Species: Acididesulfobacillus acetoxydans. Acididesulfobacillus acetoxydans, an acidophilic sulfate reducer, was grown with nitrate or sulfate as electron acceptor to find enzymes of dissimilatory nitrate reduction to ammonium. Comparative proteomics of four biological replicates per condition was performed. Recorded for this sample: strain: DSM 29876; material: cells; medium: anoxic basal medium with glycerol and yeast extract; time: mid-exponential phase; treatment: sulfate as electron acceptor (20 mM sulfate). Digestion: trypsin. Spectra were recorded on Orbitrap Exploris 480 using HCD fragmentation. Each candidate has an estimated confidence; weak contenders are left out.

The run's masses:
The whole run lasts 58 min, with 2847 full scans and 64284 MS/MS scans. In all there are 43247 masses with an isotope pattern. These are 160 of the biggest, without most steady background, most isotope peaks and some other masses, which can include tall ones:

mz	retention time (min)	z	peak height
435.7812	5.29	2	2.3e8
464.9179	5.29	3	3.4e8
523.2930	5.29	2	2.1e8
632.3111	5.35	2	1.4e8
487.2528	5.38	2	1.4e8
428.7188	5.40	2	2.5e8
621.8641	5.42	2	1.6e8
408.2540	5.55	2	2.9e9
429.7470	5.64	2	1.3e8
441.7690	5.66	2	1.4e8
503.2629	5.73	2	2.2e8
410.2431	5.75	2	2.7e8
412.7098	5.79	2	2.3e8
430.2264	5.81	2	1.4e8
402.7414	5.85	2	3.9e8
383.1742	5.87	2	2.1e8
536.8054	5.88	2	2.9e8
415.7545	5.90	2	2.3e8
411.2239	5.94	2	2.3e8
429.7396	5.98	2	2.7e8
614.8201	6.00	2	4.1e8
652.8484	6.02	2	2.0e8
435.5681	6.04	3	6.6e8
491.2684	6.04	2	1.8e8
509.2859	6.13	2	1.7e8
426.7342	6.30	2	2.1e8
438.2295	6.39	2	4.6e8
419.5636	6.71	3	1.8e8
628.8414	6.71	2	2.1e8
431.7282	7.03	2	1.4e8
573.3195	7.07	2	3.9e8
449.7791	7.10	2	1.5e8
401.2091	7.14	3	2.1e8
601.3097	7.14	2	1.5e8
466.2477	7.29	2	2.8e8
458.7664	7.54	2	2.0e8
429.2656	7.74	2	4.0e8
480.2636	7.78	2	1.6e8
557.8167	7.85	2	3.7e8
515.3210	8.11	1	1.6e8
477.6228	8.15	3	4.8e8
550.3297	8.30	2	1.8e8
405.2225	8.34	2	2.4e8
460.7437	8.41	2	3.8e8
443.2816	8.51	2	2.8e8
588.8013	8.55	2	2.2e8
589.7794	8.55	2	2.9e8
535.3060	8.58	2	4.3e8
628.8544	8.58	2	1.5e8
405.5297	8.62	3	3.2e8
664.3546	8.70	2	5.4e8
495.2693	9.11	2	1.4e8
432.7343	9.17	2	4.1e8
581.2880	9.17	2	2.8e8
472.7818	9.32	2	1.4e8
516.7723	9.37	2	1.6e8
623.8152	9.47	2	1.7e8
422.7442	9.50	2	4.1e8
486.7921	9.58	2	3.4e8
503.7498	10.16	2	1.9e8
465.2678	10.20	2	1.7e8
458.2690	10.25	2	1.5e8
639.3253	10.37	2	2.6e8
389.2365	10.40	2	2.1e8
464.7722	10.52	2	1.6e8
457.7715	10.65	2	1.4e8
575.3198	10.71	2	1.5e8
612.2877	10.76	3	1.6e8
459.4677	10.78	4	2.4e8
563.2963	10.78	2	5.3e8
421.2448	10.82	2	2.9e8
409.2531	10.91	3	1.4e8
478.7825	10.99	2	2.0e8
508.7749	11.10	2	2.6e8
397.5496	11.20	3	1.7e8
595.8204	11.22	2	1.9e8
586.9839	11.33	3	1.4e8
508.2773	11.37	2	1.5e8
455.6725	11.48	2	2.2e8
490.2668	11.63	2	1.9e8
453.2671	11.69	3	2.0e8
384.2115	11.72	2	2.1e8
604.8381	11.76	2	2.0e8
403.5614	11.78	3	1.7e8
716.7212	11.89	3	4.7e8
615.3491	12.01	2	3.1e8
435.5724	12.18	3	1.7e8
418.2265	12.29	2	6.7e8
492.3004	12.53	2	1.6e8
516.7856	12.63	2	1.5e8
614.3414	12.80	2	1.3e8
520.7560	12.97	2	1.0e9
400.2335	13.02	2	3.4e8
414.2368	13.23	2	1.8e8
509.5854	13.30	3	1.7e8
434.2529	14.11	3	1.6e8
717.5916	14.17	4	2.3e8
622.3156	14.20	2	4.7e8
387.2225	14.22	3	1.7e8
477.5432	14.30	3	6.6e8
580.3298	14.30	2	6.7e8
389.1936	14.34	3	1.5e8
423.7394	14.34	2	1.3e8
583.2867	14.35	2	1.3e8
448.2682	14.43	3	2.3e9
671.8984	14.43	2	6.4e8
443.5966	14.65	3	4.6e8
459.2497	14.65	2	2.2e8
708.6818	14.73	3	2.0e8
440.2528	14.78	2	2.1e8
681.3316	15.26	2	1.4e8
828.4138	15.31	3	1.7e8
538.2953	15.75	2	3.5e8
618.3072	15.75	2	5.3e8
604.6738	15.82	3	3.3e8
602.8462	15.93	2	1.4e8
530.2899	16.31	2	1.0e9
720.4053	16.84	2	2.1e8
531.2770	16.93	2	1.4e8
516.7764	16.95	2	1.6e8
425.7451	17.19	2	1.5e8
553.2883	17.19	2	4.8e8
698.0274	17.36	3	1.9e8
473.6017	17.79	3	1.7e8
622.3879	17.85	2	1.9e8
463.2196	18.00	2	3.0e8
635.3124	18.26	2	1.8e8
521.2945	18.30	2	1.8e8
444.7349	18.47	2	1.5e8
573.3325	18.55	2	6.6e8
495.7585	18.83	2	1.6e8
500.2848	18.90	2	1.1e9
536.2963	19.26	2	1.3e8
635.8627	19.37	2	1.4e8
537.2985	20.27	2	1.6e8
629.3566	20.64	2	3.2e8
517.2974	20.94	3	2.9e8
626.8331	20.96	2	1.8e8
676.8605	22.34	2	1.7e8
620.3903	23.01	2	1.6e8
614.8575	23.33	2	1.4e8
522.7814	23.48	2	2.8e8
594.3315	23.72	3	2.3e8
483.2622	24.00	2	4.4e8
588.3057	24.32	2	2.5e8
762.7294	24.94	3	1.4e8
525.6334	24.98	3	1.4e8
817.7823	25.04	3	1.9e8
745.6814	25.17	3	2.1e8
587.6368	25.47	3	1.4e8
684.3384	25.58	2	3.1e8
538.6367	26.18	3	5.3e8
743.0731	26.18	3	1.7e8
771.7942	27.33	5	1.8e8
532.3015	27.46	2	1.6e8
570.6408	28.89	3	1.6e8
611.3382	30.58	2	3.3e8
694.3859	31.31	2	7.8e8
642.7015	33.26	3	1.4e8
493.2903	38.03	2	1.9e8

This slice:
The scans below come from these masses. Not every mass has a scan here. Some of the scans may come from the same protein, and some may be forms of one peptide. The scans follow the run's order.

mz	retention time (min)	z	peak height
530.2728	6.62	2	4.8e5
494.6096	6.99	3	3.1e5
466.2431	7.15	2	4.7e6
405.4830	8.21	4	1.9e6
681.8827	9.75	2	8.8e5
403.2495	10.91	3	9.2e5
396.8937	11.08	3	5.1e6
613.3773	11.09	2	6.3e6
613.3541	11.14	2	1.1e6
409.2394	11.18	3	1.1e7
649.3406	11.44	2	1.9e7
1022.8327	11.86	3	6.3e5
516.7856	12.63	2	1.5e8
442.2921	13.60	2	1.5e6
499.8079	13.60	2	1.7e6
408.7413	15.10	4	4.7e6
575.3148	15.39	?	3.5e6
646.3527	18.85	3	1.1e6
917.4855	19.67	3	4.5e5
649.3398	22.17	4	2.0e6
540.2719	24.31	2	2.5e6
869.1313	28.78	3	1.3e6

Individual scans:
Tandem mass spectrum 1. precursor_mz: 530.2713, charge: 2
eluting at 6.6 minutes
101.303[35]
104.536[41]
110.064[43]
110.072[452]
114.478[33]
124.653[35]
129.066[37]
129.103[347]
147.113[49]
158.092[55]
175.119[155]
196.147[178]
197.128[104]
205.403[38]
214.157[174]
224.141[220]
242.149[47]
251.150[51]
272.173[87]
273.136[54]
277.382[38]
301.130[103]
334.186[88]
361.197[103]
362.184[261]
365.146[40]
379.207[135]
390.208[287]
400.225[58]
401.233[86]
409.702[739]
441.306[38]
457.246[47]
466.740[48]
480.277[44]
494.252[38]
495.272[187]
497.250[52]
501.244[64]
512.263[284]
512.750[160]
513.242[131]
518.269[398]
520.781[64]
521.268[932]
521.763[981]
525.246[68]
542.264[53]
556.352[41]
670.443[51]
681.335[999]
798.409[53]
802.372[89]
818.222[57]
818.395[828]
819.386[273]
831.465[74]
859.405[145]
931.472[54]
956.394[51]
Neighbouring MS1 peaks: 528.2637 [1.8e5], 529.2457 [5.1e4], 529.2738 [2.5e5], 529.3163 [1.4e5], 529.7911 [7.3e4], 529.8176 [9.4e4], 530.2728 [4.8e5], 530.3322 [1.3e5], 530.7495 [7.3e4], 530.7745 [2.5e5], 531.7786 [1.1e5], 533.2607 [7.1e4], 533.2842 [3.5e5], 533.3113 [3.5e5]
ID: QLHYQGTGR [almost certain]
Protein: Small ribosomal subunit protein uS9 (rpsI, A0A8S0W201)
Identified fragments: 175.119 = y1 +R, 390.208 = y4 +GTG, 518.269 = y5 +Q, 681.335 = y6 +Y, 818.395 = y7 +H, 409.702 = y7^2, 931.472 = y8 +L, 242.149 = b2 +QL, 379.207 = b3 +H, 542.264 = b4 +Y, 158.092 = y1-NH3, 501.244 = y5-NH3, 224.141 = b2-H2O, 361.197 = b3-H2O, 362.184 = b3-NH3, 525.246 = b4-NH3, 214.157 = a2, 521.268 = parent-H2O^2, 521.763 = parent-NH3^2, 251.150 = int LH, 273.136 = int HY-CO, 301.130 = int HY, 110.072 = imm H

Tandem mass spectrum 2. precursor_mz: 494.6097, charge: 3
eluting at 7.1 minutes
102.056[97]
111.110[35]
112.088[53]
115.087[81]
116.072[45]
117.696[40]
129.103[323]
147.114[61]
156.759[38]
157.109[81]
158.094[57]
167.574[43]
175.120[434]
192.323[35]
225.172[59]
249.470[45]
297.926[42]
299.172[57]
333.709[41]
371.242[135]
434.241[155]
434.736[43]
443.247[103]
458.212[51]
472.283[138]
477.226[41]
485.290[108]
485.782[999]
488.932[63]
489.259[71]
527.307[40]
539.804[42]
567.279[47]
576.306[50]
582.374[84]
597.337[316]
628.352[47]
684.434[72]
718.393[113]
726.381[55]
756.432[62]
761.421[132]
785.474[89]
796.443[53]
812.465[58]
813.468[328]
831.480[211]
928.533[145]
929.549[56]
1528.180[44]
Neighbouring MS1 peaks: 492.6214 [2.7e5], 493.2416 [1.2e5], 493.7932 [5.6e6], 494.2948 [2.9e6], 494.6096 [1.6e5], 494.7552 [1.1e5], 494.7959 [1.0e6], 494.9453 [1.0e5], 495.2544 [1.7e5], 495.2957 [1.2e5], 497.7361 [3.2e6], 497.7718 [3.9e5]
ID: QRLETKEPEPVR [highly likely]
Protein: Methylmalonyl-CoA mutase C-terminal domain protein (DEACI_1923, A0A8S0W7Y1)
Identified fragments: 175.120 = y1 +R, 371.242 = y3 +PV, 597.337 = y5 +PE, 299.172 = y5^2, 726.381 = y6 +E, 628.352 = b5, 756.432 = b6 +K, 443.247 = b7^2 +E, 157.109 = y1-H2O, 158.094 = y1-NH3, 434.241 = b7-H2O^2, 434.736 = b7-NH3^2, 488.932 = parent-NH3^3, 102.056 = imm E, 112.088 = imm R-NH3

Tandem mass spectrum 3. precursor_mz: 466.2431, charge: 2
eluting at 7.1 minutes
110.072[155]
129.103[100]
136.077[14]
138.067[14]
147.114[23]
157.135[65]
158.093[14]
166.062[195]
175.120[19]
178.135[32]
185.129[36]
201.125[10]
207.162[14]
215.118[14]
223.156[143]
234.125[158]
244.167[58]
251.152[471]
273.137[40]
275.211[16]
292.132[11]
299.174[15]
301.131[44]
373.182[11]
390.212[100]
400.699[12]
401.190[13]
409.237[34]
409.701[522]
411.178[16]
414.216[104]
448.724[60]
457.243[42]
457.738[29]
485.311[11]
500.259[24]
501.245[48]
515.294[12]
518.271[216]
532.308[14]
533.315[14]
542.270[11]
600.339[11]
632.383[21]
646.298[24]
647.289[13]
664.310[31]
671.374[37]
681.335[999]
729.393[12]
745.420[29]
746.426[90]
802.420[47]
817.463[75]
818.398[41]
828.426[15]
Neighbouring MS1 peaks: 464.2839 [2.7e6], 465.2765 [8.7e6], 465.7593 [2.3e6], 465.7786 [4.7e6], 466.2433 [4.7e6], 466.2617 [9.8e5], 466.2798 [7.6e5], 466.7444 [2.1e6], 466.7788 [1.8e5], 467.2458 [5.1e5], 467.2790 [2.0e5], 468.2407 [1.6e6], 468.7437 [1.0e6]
Compared with scan 1, this peptide measures about 128.06 Da lighter. The peaks in common include scan 1's y1, y4, y5, y6, y7 and y7^2. Shifted by that mass: scan 1's b3 to 251.152 (b2 here), b4 to 414.216 (b3 here).
ID: LHYQGTGR [almost certain]
Protein: Small ribosomal subunit protein uS9 (rpsI, A0A8S0W201)
Identified fragments: 175.120 = y1 +R, 390.212 = y4 +GTG, 518.271 = y5 +Q, 681.335 = y6 +Y, 818.398 = y7 +H, 409.701 = y7^2, 251.152 = b2 +LH, 414.216 = b3 +Y, 542.270 = b4 +Q, 158.093 = y1-NH3, 215.118 = y2-NH3, 373.182 = y4-NH3, 500.259 = y5-H2O, 501.245 = y5-NH3, 664.310 = y6-NH3, 400.699 = y7-H2O^2, 401.190 = y7-NH3^2, 223.156 = a2, 457.243 = parent-H2O^2, 273.137 = int HY-CO, 292.132 = int YQ, 301.131 = int HY, 110.072 = imm H, 136.077 = imm Y

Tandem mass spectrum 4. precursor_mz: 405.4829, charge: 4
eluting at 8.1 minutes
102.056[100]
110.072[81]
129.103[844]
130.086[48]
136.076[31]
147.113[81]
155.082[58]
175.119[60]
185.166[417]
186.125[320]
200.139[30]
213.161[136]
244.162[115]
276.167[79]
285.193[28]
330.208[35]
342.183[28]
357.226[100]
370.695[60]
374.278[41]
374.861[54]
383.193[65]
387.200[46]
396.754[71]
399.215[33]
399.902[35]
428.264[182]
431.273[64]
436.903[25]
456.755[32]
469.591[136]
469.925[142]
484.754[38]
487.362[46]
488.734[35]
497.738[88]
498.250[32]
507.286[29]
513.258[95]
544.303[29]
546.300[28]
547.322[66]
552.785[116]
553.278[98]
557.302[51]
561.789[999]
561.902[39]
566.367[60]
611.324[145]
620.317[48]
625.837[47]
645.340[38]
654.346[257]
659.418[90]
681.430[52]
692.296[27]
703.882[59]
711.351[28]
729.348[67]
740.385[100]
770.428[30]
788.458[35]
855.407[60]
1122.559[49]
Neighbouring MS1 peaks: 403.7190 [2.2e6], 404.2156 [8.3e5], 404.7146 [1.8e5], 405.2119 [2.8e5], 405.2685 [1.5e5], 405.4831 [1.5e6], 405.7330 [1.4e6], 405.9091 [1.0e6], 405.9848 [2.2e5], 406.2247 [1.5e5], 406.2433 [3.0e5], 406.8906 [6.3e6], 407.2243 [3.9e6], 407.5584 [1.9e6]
ID: VLVGKPGLDGHDRGAK [almost certain]
Protein: Methylmalonyl-CoA mutase C-terminal domain protein (DEACI_1923, A0A8S0W7Y1)
Identified fragments: 147.113 = y1 +K, 431.273 = y4 +RGA, 546.300 = y5 +D, 342.183 = y6^2 +H, 740.385 = y7 +G, 370.695 = y7^2, 855.407 = y8 +D, 484.754 = y9^2 +L, 513.258 = y10^2 +G, 1122.559 = y11 +P, 561.789 = y11^2, 374.861 = y11^3, 625.837 = y12^2 +K, 654.346 = y13^2 +G, 703.882 = y14^2 +V, 469.591 = y14^3, 507.286 = y15^3 +L, 213.161 = b2 +VL, 129.103 = y1-H2O, 130.086 = y1-NH3, 200.139 = y2-H2O, 552.785 = y11-H2O^2, 553.278 = y11-NH3^2, 645.340 = y13-H2O^2, 185.166 = a2, 155.082 = int PG, 186.125 = int GK, 285.193 = int VGK, 383.193 = int PGLD, 110.072 = imm H, 469.925 = y14^3 13C

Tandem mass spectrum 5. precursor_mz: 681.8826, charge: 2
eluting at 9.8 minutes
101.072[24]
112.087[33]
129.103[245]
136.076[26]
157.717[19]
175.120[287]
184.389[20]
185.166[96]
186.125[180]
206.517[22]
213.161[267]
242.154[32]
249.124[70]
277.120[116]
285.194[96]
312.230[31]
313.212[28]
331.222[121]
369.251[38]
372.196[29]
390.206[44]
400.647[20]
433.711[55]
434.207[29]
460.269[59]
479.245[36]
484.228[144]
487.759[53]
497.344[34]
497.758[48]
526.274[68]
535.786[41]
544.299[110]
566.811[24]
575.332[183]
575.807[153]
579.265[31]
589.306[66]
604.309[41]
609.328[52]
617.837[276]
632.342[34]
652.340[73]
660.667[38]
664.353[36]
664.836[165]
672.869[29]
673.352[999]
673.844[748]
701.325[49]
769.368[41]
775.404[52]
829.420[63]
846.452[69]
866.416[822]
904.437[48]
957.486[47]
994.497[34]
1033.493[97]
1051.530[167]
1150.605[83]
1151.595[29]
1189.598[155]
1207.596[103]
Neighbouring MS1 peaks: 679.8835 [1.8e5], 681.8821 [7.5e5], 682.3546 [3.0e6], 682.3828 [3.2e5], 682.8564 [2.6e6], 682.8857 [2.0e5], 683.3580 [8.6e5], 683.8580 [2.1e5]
Compared with scan 4, the neutral mass is about 256.15 Da lighter. Recurring here: scan 4's b2. Shifted by that mass, divided by the ion's charge: scan 4's y4 to 175.120 (y1 here), y7 to 484.228 (y4 here), y11 to 866.416 (y8 here), y11^2 to 433.711 (y8^2 here), y12^2 to 497.758 (y9^2 here).
ID: VLVGKPGLDGHDR [almost certain]
Protein: Methylmalonyl-CoA mutase C-terminal domain protein (DEACI_1923, A0A8S0W7Y1)
Identified fragments: 175.120 = y1 +R, 484.228 = y4 +GHD, 769.368 = y7 +GLD, 866.416 = y8 +P, 433.711 = y8^2, 994.497 = y9 +K, 497.758 = y9^2, 1051.530 = y10 +G, 526.274 = y10^2, 1150.605 = y11 +V, 575.807 = y11^2, 632.342 = y12^2 +L, 213.161 = b2 +VL, 312.230 = b3 +V, 369.251 = b4 +G, 497.344 = b5 +K, 460.269 = b10-NH3^2, 185.166 = a2, 672.869 = parent-H2O^2, 186.125 = int GK, 285.194 = int VGK, 112.087 = imm R-NH3

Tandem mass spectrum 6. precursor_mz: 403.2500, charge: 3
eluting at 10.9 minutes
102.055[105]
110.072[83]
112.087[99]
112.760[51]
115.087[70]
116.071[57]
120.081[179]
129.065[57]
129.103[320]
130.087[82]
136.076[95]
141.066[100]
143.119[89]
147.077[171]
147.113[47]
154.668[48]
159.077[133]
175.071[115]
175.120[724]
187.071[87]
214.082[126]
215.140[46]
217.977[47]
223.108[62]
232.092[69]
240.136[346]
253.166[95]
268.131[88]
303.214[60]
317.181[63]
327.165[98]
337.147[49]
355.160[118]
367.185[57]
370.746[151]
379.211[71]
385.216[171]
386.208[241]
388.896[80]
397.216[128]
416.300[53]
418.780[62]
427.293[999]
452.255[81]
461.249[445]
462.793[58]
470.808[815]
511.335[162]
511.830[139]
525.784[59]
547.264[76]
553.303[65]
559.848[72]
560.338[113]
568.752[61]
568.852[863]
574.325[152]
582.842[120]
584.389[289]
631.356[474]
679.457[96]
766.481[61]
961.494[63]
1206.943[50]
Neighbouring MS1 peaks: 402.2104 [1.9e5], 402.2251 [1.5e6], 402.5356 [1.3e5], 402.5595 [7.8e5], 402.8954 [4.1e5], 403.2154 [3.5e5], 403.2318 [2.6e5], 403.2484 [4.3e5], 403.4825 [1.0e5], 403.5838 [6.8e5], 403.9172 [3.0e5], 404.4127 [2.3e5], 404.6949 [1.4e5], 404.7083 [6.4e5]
ID: unidentified

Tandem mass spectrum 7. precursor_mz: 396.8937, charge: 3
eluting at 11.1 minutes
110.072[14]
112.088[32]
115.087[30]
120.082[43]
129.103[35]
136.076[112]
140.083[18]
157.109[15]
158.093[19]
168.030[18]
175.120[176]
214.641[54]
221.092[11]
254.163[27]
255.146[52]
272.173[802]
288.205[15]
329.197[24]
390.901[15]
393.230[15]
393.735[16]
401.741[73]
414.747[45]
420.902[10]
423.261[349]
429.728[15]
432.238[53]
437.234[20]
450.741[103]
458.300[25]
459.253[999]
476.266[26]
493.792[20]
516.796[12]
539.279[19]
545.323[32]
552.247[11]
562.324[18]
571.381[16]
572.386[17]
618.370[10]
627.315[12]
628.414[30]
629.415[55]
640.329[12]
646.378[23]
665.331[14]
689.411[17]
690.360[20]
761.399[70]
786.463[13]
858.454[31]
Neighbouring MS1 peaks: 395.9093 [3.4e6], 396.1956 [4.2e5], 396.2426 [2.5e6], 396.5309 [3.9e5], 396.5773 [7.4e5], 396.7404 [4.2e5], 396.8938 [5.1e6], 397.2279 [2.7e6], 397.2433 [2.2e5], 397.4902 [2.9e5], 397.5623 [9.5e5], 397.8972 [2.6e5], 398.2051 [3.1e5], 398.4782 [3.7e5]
ID: RAGFLTRDPR [almost certain]
Protein: Small ribosomal subunit protein uS9 (rpsI, A0A8S0W201)
Identified fragments: 175.120 = y1 +R, 272.173 = y2 +P, 432.238 = b4, 545.323 = b5 +L, 401.741 = b7^2 +TR, 459.253 = b8^2 +D, 157.109 = y1-H2O, 158.093 = y1-NH3, 254.163 = y2-H2O, 255.146 = y2-NH3, 393.230 = b7-NH3^2, 450.741 = b8-NH3^2, 112.088 = imm R-NH3, 120.082 = imm F

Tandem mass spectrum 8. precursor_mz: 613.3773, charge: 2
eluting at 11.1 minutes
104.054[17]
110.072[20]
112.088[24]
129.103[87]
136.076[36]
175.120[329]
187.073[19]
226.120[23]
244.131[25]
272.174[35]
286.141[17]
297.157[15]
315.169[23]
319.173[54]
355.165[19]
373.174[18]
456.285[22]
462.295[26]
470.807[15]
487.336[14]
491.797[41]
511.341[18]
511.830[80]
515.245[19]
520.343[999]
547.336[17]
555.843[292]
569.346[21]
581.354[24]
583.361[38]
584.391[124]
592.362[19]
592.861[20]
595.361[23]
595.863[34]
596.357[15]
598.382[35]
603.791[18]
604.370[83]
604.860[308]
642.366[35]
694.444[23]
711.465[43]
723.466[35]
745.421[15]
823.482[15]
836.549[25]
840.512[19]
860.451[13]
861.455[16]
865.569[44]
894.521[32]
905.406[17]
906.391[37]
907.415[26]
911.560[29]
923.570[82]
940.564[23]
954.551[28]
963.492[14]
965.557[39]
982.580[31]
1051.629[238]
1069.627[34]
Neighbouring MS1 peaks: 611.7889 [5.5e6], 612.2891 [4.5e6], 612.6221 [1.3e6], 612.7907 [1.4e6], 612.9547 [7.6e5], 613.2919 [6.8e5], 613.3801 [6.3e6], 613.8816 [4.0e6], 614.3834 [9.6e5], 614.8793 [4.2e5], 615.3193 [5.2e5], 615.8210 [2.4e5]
ID: ADVSLRPALKR [almost certain]
Protein: Small ribosomal subunit protein uS9 (rpsI, A0A8S0W201)
Identified fragments: 175.120 = y1 +R, 487.336 = y4 +ALK, 584.391 = y5 +P, 470.807 = y8^2 +SLR, 520.343 = y9^2 +V, 187.073 = b2 +AD, 286.141 = b3 +V, 373.174 = b4 +S, 642.366 = b6 +LR, 1051.629 = b10, 723.466 = y6-NH3, 836.549 = y7-NH3, 923.570 = y8-NH3, 462.295 = y8-NH3^2, 511.341 = y9-H2O^2, 511.830 = y9-NH3^2, 569.346 = y10-NH3^2, 355.165 = b4-H2O, 604.370 = parent-H2O^2, 604.860 = parent-NH3^2, 112.088 = imm R-NH3
Probable co-eluting peptide: DKAAELGLRPR [z=2] - 244.131 = b2, 272.174 = y2, 315.169 = b3, 515.245 = b5, 598.382 = y5, 711.465 = y6, 840.512 = y7, 982.580 = y9

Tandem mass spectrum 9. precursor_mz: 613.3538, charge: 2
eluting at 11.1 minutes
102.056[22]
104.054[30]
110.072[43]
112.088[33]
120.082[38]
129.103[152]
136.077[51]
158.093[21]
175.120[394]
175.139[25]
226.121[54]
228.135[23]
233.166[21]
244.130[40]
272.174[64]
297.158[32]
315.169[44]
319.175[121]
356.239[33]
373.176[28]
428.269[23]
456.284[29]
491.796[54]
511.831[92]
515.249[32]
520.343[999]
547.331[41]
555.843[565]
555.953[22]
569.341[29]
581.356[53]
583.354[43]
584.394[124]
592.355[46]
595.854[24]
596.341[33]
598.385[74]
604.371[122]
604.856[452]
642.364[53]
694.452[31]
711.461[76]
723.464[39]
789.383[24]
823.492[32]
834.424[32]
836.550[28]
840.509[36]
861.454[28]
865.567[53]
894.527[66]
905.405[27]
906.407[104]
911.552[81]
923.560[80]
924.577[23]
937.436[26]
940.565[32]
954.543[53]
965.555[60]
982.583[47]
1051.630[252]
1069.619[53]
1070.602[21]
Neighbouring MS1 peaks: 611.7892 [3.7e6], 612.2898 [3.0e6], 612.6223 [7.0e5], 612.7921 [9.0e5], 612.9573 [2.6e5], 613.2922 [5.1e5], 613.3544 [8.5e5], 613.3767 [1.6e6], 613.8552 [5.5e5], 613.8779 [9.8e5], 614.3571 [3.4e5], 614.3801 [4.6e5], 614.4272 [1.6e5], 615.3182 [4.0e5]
ID: DKAAELGLRPR [highly likely]
Protein: Acetyl-CoA acetyltransferase (DEACI_1943, A0A8S0W7Y6)
Identified fragments: 175.120 = y1 +R, 272.174 = y2 +P, 428.269 = y3 +R, 598.385 = y5 +GL, 711.461 = y6 +L, 356.239 = y6^2, 840.509 = y7 +E, 911.552 = y8 +A, 456.284 = y8^2, 982.583 = y9 +A, 491.796 = y9^2, 555.843 = y10^2 +K, 244.130 = b2 +DK, 315.169 = b3 +A, 515.249 = b5 +AE, 954.543 = b9, 158.093 = y1-NH3, 581.356 = y5-NH3, 694.452 = y6-NH3, 823.492 = y7-NH3, 894.527 = y8-NH3, 965.555 = y9-NH3, 547.331 = y10-NH3^2, 226.121 = b2-H2O, 297.158 = b3-H2O, 102.056 = imm E, 112.088 = imm R-NH3
Probable co-eluting peptide: ADVSLRPALKR [z=2] - 373.176 = b4, 584.394 = y5, 642.364 = b6, 1051.630 = b10

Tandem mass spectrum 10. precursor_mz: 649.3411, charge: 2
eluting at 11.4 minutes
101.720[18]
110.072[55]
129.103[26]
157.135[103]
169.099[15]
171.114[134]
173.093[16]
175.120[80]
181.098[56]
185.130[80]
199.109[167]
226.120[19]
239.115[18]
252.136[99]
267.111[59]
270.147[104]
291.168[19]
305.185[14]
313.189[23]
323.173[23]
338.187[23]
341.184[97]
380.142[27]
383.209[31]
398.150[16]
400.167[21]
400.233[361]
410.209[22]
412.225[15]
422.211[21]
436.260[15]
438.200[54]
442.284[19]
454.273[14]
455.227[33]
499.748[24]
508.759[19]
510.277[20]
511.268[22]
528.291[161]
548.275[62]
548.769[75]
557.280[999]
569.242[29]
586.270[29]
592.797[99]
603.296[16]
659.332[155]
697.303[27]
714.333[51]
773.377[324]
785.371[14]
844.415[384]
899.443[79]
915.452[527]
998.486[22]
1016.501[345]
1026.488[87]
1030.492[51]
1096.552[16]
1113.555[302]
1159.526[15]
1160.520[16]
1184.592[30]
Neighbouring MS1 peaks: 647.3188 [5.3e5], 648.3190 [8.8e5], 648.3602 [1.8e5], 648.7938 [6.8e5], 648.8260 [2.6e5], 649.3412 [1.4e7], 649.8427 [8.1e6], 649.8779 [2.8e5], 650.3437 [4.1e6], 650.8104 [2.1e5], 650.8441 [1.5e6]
ID: IAPTAANMQPQR [almost certain]
Protein: Nitroreductase TM1586 (DEACI_2483, A0A8S0W8W6)
Identified fragments: 175.120 = y1 +R, 400.233 = y3 +PQ, 528.291 = y4 +Q, 659.332 = y5 +M, 773.377 = y6 +N, 844.415 = y7 +A, 915.452 = y8 +A, 1016.501 = y9 +T, 508.759 = y9^2, 1113.555 = y10 +P, 557.280 = y10^2, 1184.592 = y11 +A, 592.797 = y11^2, 185.130 = b2 +IA, 454.273 = b5 +PTA, 383.209 = y3-NH3, 511.268 = y4-NH3, 998.486 = y9-H2O, 499.748 = y9-H2O^2, 548.275 = y10-H2O^2, 548.769 = y10-NH3^2, 436.260 = b5-H2O, 157.135 = a2, 169.099 = int AP, 171.114 = int PT-CO, 173.093 = int TA, 181.098 = int PT-H2O, 199.109 = int PT, 226.120 = int QP, 252.136 = int APT-H2O, 270.147 = int APT, 341.184 = int APTA, 455.227 = int PTAAN, 586.270 = int PTAANM

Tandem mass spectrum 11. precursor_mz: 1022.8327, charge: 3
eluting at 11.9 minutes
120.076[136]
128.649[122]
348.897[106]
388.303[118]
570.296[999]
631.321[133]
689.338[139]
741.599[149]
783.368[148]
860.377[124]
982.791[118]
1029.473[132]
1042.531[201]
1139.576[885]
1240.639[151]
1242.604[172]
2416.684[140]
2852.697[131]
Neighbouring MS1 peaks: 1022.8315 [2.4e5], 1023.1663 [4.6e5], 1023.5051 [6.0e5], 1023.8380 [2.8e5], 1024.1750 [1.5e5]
ID: ASSPGAASGSSPAPTTQTAAQTPPATAAGNAGQGK [about even]
Protein: Cytochrome C oxidase, cbb3-type, subunit III (DEACI_0717, A0A8S0W1X0), if the peptide is right
Identified fragments: 631.321 = y7, 1042.531 = y12, 1139.576 = y13 +P, 570.296 = y13^2, 1240.639 = y14 +T, 860.377 = b11

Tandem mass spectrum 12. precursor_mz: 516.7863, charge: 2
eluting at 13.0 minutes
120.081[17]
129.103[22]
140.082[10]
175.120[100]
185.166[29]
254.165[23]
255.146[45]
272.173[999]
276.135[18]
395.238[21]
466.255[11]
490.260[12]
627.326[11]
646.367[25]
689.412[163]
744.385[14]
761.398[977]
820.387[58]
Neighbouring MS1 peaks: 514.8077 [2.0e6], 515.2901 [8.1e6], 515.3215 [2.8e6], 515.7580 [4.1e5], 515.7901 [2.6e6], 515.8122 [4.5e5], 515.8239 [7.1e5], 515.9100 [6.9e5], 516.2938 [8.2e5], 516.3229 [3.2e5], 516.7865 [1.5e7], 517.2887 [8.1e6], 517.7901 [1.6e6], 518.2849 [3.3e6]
Relative to scan 7, the neutral mass is about 156.10 Da lighter. The peaks in common include that scan's y1 and y2. Shifted by that mass: scan 7's b4 to 276.135 (b3 here).
ID: AGFLTRDPR [almost certain]
Protein: Small ribosomal subunit protein uS9 (rpsI, A0A8S0W201)
Identified fragments: 175.120 = y1 +R, 272.173 = y2 +P, 276.135 = b3 +AGF, 646.367 = b6 +LTR, 761.398 = b7 +D, 255.146 = y2-NH3, 627.326 = y5-NH3, 120.081 = imm F

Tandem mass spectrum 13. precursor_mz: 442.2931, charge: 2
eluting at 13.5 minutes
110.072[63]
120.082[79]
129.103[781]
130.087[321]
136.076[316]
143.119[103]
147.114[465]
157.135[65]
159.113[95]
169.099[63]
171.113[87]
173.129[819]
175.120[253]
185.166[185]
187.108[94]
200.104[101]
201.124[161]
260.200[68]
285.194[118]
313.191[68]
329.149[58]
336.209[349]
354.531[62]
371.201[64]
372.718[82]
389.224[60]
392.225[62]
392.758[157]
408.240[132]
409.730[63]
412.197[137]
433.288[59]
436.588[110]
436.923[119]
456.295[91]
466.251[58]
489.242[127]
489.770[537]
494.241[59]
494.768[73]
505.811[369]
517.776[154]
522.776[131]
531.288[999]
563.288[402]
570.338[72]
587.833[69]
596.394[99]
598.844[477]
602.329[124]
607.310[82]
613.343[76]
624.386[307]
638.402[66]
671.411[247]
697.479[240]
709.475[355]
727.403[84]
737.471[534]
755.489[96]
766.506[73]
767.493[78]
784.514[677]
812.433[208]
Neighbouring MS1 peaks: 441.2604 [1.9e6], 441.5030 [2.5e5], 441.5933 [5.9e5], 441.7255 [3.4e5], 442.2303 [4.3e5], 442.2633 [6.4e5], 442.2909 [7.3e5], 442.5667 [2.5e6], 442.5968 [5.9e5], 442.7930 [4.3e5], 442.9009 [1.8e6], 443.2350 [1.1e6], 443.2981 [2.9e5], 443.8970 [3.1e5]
ID: VSLRPALK [almost certain]
Protein: Small ribosomal subunit protein uS9 (rpsI, A0A8S0W201)
Identified fragments: 147.114 = y1 +K, 260.200 = y2 +L, 697.479 = y6, 784.514 = y7 +S, 392.758 = y7^2, 187.108 = b2 +VS, 456.295 = b4 +LR, 624.386 = b6 +PA, 737.471 = b7 +L, 129.103 = y1-H2O, 130.087 = y1-NH3, 169.099 = b2-H2O, 159.113 = a2, 596.394 = a6, 709.475 = a7, 433.288 = parent-H2O^2

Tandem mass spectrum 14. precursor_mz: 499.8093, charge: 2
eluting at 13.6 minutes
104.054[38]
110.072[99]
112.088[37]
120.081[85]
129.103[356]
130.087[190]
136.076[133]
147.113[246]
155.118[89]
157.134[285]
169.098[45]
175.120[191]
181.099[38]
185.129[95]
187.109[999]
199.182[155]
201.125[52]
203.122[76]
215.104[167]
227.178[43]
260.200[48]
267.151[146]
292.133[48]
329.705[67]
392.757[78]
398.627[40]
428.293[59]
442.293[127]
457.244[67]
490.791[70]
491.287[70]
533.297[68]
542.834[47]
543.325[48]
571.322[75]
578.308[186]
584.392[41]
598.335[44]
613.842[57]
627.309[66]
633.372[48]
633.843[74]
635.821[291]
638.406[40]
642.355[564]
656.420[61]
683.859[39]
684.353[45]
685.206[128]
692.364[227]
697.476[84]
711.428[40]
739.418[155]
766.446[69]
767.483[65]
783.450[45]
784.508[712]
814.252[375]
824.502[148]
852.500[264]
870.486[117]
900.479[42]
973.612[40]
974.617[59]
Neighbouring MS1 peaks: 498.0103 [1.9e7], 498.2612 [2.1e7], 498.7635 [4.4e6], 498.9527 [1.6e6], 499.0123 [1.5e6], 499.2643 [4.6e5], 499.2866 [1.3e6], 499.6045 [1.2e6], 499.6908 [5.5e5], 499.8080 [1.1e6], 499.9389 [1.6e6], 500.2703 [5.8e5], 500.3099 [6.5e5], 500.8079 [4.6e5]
Relative to scan 13, the neutral mass is about 115.03 Da heavier. The two peak together, so the shorter may have broken off the longer in the ion source. Shared peaks include that scan's y1, y2, y6, y7 and y7^2. Moved by the same mass: that scan's b4 to 571.322 (b5 here), b6 to 739.418 (b7 here), b7 to 852.500 (b8 here).
ID: DVSLRPALK [almost certain]
Protein: Small ribosomal subunit protein uS9 (rpsI, A0A8S0W201)
Identified fragments: 147.113 = y1 +K, 260.200 = y2 +L, 428.293 = y4 +PA, 584.392 = y5 +R, 697.476 = y6 +L, 784.508 = y7 +S, 392.757 = y7^2, 442.293 = y8^2 +V, 215.104 = b2 +DV, 571.322 = b5 +SLR, 739.418 = b7 +PA, 852.500 = b8 +L, 129.103 = y1-H2O, 130.087 = y1-NH3, 767.483 = y7-NH3, 187.109 = a2, 543.325 = a5, 824.502 = a8, 157.134 = int AL-CO, 169.098 = int PA, 185.129 = int AL, 201.125 = int SL, 112.088 = imm R-NH3

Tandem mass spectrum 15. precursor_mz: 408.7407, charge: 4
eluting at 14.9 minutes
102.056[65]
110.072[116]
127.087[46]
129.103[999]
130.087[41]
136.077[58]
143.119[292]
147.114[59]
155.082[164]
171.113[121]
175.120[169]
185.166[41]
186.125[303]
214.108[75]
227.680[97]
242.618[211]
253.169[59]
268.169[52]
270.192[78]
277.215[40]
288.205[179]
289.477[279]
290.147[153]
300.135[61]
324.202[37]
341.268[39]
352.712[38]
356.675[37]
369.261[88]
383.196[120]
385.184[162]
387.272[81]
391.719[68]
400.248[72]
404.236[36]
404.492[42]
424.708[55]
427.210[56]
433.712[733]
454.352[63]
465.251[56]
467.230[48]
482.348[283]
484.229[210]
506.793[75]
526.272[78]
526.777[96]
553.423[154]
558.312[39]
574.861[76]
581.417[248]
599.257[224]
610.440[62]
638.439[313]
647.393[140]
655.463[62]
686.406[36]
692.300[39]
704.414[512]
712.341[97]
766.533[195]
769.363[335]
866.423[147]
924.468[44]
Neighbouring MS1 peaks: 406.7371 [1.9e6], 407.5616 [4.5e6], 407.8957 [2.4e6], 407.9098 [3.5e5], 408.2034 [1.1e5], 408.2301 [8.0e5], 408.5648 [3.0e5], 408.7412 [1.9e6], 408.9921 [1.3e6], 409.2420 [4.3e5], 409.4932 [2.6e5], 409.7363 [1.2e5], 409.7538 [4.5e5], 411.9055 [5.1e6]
Relative to scan 5, this peptide measures about 269.18 Da heavier. Recurring here: that scan's y1, y4, y7, y8, y8^2 and y10^2. Shifted by that mass: that scan's b2 to 482.348 (b4 here), b3 to 581.417 (b5 here), b4 to 638.439 (b6 here), b5 to 766.533 (b7 here).
ID: IRVLVGKPGLDGHDR [almost certain]
Protein: Methylmalonyl-CoA mutase C-terminal domain protein (DEACI_1923, A0A8S0W7Y1)
Identified fragments: 175.120 = y1 +R, 290.147 = y2 +D, 427.210 = y3 +H, 214.108 = y3^2, 484.229 = y4 +G, 242.618 = y4^2, 599.257 = y5 +D, 300.135 = y5^2, 712.341 = y6 +L, 356.675 = y6^2, 769.363 = y7 +G, 385.184 = y7^2, 866.423 = y8 +P, 433.712 = y8^2, 289.477 = y8^3, 526.272 = y10^2 +GK, 270.192 = b2 +IR, 369.261 = b3 +V, 482.348 = b4 +L, 581.417 = b5 +V, 638.439 = b6 +G, 766.533 = b7 +K, 574.861 = b11^2, 424.708 = y8-H2O^2, 253.169 = b2-NH3, 127.087 = b2-NH3^2, 341.268 = a3, 454.352 = a4, 553.423 = a5, 610.440 = a6, 404.236 = parent-H2O^4, 143.119 = int GL-CO, 155.082 = int PG, 171.113 = int GL, 186.125 = int GK, 268.169 = int PGL, 383.196 = int PGLD, 110.072 = imm H, 526.777 = y10^2 13C

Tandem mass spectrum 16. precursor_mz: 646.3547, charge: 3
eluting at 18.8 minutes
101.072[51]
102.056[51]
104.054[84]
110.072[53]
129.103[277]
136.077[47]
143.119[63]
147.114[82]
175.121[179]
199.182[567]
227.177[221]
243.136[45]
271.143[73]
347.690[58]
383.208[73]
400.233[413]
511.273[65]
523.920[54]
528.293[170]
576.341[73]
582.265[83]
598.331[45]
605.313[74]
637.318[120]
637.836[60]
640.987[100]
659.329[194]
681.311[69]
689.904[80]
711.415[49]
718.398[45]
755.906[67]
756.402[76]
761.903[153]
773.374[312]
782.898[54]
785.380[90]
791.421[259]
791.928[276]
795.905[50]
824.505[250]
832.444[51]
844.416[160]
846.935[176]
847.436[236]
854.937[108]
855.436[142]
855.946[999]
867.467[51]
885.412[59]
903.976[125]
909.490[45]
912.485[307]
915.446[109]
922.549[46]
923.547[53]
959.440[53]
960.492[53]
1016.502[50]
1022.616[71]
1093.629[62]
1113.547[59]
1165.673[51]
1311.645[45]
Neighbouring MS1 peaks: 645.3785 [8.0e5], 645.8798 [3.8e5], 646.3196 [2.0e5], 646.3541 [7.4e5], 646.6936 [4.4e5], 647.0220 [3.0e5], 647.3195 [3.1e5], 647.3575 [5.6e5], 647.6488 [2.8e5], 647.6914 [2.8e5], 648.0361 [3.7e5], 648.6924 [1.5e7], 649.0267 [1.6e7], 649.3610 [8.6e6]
Relative to scan 10, the neutral mass is about 639.37 Da heavier. Recurring here: scan 10's y3, y4, y5, y6, y7, y8, y9 and y10. Shifted by that mass, divided by the ion's charge: that scan's b2 to 824.505 (b8 here), b5 to 1093.629 (b11 here), y11^2 to 912.485 (y17^2 here).
ID: ILEAGRIAPTAANMQPQR [almost certain]
Protein: Nitroreductase TM1586 (DEACI_2483, A0A8S0W8W6)
Identified fragments: 175.121 = y1 +R, 400.233 = y3 +PQ, 528.293 = y4 +Q, 659.329 = y5 +M, 773.374 = y6 +N, 844.416 = y7 +A, 915.446 = y8 +A, 1016.502 = y9 +T, 1113.547 = y10 +P, 755.906 = y14^2, 791.421 = y15^2 +A, 855.946 = y16^2 +E, 912.485 = y17^2 +L, 227.177 = b2 +IL, 824.505 = b8, 1022.616 = b10 +PT, 1093.629 = b11 +A, 383.208 = y3-NH3, 511.273 = y4-NH3, 718.398 = y13-H2O^2, 782.898 = y15-NH3^2, 846.935 = y16-H2O^2, 847.436 = y16-NH3^2, 903.976 = y17-NH3^2, 199.182 = a2, 243.136 = int LE, 101.072 = imm Q, 102.056 = imm E, 104.054 = imm M, 756.402 = y14^2 13C, 791.928 = y15^2 13C

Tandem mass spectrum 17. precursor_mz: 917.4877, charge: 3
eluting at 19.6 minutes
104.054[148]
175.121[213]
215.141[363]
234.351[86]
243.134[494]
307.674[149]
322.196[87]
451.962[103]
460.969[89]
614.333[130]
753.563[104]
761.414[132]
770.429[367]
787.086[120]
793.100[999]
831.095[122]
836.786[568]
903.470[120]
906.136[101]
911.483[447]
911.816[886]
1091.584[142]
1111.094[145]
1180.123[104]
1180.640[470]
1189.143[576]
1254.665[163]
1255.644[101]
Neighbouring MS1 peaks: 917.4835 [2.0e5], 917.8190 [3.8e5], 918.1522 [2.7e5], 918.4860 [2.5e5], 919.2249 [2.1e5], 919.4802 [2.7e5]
ID: EIMPVEVVQADGTRAPVKTDEGPRR [about even]
Protein: Acetyl-CoA acetyltransferase (DEACI_1943, A0A8S0W7Y6), if the peptide is right
Identified fragments: 175.121 = y1 +R, 307.674 = y5^2, 770.429 = y14^2, 1189.143 = y22^2, 793.100 = y22^3, 1254.665 = y23^2 +M, 243.134 = b2 +EI, 1180.640 = y22-NH3^2, 215.141 = a2, 911.483 = parent-H2O^3, 911.816 = parent-NH3^3, 104.054 = imm M

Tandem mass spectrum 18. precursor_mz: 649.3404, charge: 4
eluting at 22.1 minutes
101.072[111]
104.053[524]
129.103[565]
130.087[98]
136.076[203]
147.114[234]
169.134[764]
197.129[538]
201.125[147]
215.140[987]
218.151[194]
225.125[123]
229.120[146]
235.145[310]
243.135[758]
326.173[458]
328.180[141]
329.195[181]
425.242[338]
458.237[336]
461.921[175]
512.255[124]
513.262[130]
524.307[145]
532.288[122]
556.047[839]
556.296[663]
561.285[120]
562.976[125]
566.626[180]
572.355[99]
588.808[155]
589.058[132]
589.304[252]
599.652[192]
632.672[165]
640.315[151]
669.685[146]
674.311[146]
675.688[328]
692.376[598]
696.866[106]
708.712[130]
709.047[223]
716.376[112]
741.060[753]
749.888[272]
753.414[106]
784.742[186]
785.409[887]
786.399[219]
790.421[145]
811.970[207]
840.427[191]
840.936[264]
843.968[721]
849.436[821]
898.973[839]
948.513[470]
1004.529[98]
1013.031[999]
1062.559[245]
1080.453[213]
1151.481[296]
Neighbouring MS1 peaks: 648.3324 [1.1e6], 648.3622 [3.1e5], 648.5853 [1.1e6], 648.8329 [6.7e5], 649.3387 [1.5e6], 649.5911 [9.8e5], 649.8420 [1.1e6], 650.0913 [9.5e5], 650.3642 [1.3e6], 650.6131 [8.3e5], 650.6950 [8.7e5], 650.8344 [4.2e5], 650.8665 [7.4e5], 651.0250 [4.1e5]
ID: EIMPVEVVQADGTRAPVKTDEGPR [almost certain]
Protein: Acetyl-CoA acetyltransferase (DEACI_1943, A0A8S0W7Y6)
Identified fragments: 329.195 = y3 +GPR, 458.237 = y4 +E, 674.311 = y6 +TD, 692.376 = y13^2, 461.921 = y13^3, 749.888 = y14^2 +D, 785.409 = y15^2 +A, 849.436 = y16^2 +Q, 566.626 = y16^3, 898.973 = y17^2 +V, 599.652 = y17^3, 948.513 = y18^2 +V, 632.672 = y18^3, 1013.031 = y19^2 +E, 675.688 = y19^3, 1062.559 = y20^2 +V, 708.712 = y20^3, 741.060 = y21^3 +P, 556.047 = y21^4, 784.742 = y22^3 +M, 588.808 = y22^4, 243.135 = b2 +EI, 840.427 = y16-H2O^2, 225.125 = b2-H2O, 215.140 = a2, 169.134 = int PV-CO, 197.129 = int PV, 201.125 = int VE-CO, 229.120 = int VE, 326.173 = int PVE, 425.242 = int PVEV, 524.307 = int PVEVV, 101.072 = imm Q, 104.053 = imm M, 556.296 = y21^4 13C, 589.058 = y22^4 13C, 589.304 = y22^4 13C2, 709.047 = y20^3 13C, 840.936 = y16-H2O^2 13C

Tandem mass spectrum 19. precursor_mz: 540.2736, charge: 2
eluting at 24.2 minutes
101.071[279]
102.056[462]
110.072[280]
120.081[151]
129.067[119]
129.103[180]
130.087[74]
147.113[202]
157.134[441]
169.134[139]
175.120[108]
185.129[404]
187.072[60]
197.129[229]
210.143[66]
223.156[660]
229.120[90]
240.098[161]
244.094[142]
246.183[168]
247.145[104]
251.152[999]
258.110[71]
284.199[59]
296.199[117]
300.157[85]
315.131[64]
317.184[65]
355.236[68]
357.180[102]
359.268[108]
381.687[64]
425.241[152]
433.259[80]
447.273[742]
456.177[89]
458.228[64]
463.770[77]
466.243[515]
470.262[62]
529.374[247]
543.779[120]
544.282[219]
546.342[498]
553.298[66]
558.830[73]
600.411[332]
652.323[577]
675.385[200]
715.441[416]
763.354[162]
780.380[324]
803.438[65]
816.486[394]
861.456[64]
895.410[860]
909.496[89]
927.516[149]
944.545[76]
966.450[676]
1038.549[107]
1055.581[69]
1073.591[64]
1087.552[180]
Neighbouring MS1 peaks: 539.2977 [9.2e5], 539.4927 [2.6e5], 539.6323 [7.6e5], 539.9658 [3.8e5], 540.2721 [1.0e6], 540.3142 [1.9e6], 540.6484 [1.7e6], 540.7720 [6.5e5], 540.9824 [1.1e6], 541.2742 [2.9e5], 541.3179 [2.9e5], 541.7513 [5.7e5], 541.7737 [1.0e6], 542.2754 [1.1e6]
ID: IADQWGFSR [almost certain]
Protein: Acetyl-CoA acetyltransferase (DEACI_1943, A0A8S0W7Y6)
Identified fragments: 175.120 = y1 +R, 466.243 = y4 +GFS, 652.323 = y5 +W, 780.380 = y6 +Q, 895.410 = y7 +D, 966.450 = y8 +A, 185.129 = b2 +IA, 300.157 = b3 +D, 763.354 = y6-NH3, 381.687 = y6-H2O^2, 157.134 = a2, 315.131 = int ADQ, 101.071 = imm Q, 120.081 = imm F
Probable co-eluting peptide: HIPVVEQTDAGLLVK [z=3] - 147.113 = y1, 246.183 = y2, 251.152 = b2, 359.268 = y3, 447.273 = b4, 529.374 = y5, 546.342 = b5, 600.411 = y6, 675.385 = b6, 715.441 = y7, 816.486 = y8, 944.545 = y9, 1073.591 = y10

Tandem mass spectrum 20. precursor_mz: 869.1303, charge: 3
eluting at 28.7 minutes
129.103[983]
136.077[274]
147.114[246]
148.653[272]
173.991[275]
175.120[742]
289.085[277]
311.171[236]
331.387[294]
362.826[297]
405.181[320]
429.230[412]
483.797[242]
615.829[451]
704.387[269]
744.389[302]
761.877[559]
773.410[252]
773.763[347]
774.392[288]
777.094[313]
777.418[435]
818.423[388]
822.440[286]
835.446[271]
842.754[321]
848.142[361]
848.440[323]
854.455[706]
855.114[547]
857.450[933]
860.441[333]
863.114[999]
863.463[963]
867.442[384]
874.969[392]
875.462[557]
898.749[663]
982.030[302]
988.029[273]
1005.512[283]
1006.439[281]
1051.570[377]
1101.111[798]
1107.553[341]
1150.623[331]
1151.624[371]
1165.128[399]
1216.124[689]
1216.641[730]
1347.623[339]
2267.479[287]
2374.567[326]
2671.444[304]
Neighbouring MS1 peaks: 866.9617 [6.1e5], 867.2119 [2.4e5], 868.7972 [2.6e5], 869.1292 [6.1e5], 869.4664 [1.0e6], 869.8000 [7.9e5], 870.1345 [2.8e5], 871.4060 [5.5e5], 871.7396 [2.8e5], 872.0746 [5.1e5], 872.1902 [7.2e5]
ID: GTELSRELTSRYEIIPQGLSAER [highly likely]
Protein: Acetyl-CoA acetyltransferase (DEACI_1943, A0A8S0W7Y6)
Identified fragments: 175.120 = y1 +R, 857.450 = y8, 429.230 = y8^2, 615.829 = b11^2, 761.877 = b13^2 +YE, 818.423 = b14^2 +I, 874.969 = b15^2 +I, 1151.624 = b21^2, 1216.124 = b22^2 +E, 1150.623 = y20-H2O^2, 863.114 = parent-H2O^3, 863.463 = parent-NH3^3, 136.077 = imm Y

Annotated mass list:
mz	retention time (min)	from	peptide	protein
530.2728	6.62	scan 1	QLHYQGTGR	rpsI
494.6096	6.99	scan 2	QRLETKEPEPVR	Methylmalonyl-CoA mutase C-terminal domain protein (A0A8S0W7Y1)
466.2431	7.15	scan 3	LHYQGTGR	rpsI
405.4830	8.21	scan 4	VLVGKPGLDGHDRGAK	Methylmalonyl-CoA mutase C-terminal domain protein (A0A8S0W7Y1)
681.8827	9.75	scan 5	VLVGKPGLDGHDR	Methylmalonyl-CoA mutase C-terminal domain protein (A0A8S0W7Y1)
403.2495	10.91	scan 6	not assigned	-
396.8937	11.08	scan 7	RAGFLTRDPR	rpsI
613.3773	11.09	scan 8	ADVSLRPALKR	rpsI
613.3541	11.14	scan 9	DKAAELGLRPR	Acetyl-CoA acetyltransferase (A0A8S0W7Y6)
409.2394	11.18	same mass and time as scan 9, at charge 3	DKAAELGLRPR	Acetyl-CoA acetyltransferase (A0A8S0W7Y6)
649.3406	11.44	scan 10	IAPTAANMQPQR	Nitroreductase TM1586 (A0A8S0W8W6)
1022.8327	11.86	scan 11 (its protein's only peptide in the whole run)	ASSPGAASGSSPAPTTQTAAQTPPATAAGNAGQGK (uncertain)	Cytochrome C oxidase, cbb3-type, subunit III (A0A8S0W1X0), if the peptide is right (rests on one peptide)
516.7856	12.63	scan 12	AGFLTRDPR	rpsI
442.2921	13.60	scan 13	VSLRPALK	rpsI
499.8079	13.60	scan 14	DVSLRPALK	rpsI
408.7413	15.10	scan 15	IRVLVGKPGLDGHDR	Methylmalonyl-CoA mutase C-terminal domain protein (A0A8S0W7Y1)
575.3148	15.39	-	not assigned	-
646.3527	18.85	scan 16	ILEAGRIAPTAANMQPQR	Nitroreductase TM1586 (A0A8S0W8W6)
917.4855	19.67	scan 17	EIMPVEVVQADGTRAPVKTDEGPRR (uncertain)	Acetyl-CoA acetyltransferase (A0A8S0W7Y6), if the peptide is right
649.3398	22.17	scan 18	EIMPVEVVQADGTRAPVKTDEGPR	Acetyl-CoA acetyltransferase (A0A8S0W7Y6)
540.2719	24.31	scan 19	IADQWGFSR	Acetyl-CoA acetyltransferase (A0A8S0W7Y6)
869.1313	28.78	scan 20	GTELSRELTSRYEIIPQGLSAER	Acetyl-CoA acetyltransferase (A0A8S0W7Y6)

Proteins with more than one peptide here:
- Scans 1, 3, 7, 8, 12, 13 and 14: 7 peptides of Small ribosomal subunit protein uS9 (rpsI, A0A8S0W201). These scans cover residues 4-12 and 91-110 of its 131 residues.
- Scans 2, 4, 5 and 15: 4 peptides of Methylmalonyl-CoA mutase C-terminal domain protein (DEACI_1923, A0A8S0W7Y1). These scans cover residues 6-23 and 129-140 of its 144 residues.
- Scans 9, 18, 19 and 20: 4 peptides of Acetyl-CoA acetyltransferase (DEACI_1943, A0A8S0W7Y6). These scans cover residues 126-157, 183-206 and 248-258 of its 379 residues. Scan 17 may belong here too.
- Scans 10 and 16: 2 peptides of Nitroreductase TM1586 (DEACI_2483, A0A8S0W8W6). These scans cover residues 29-46 of its 174 residues.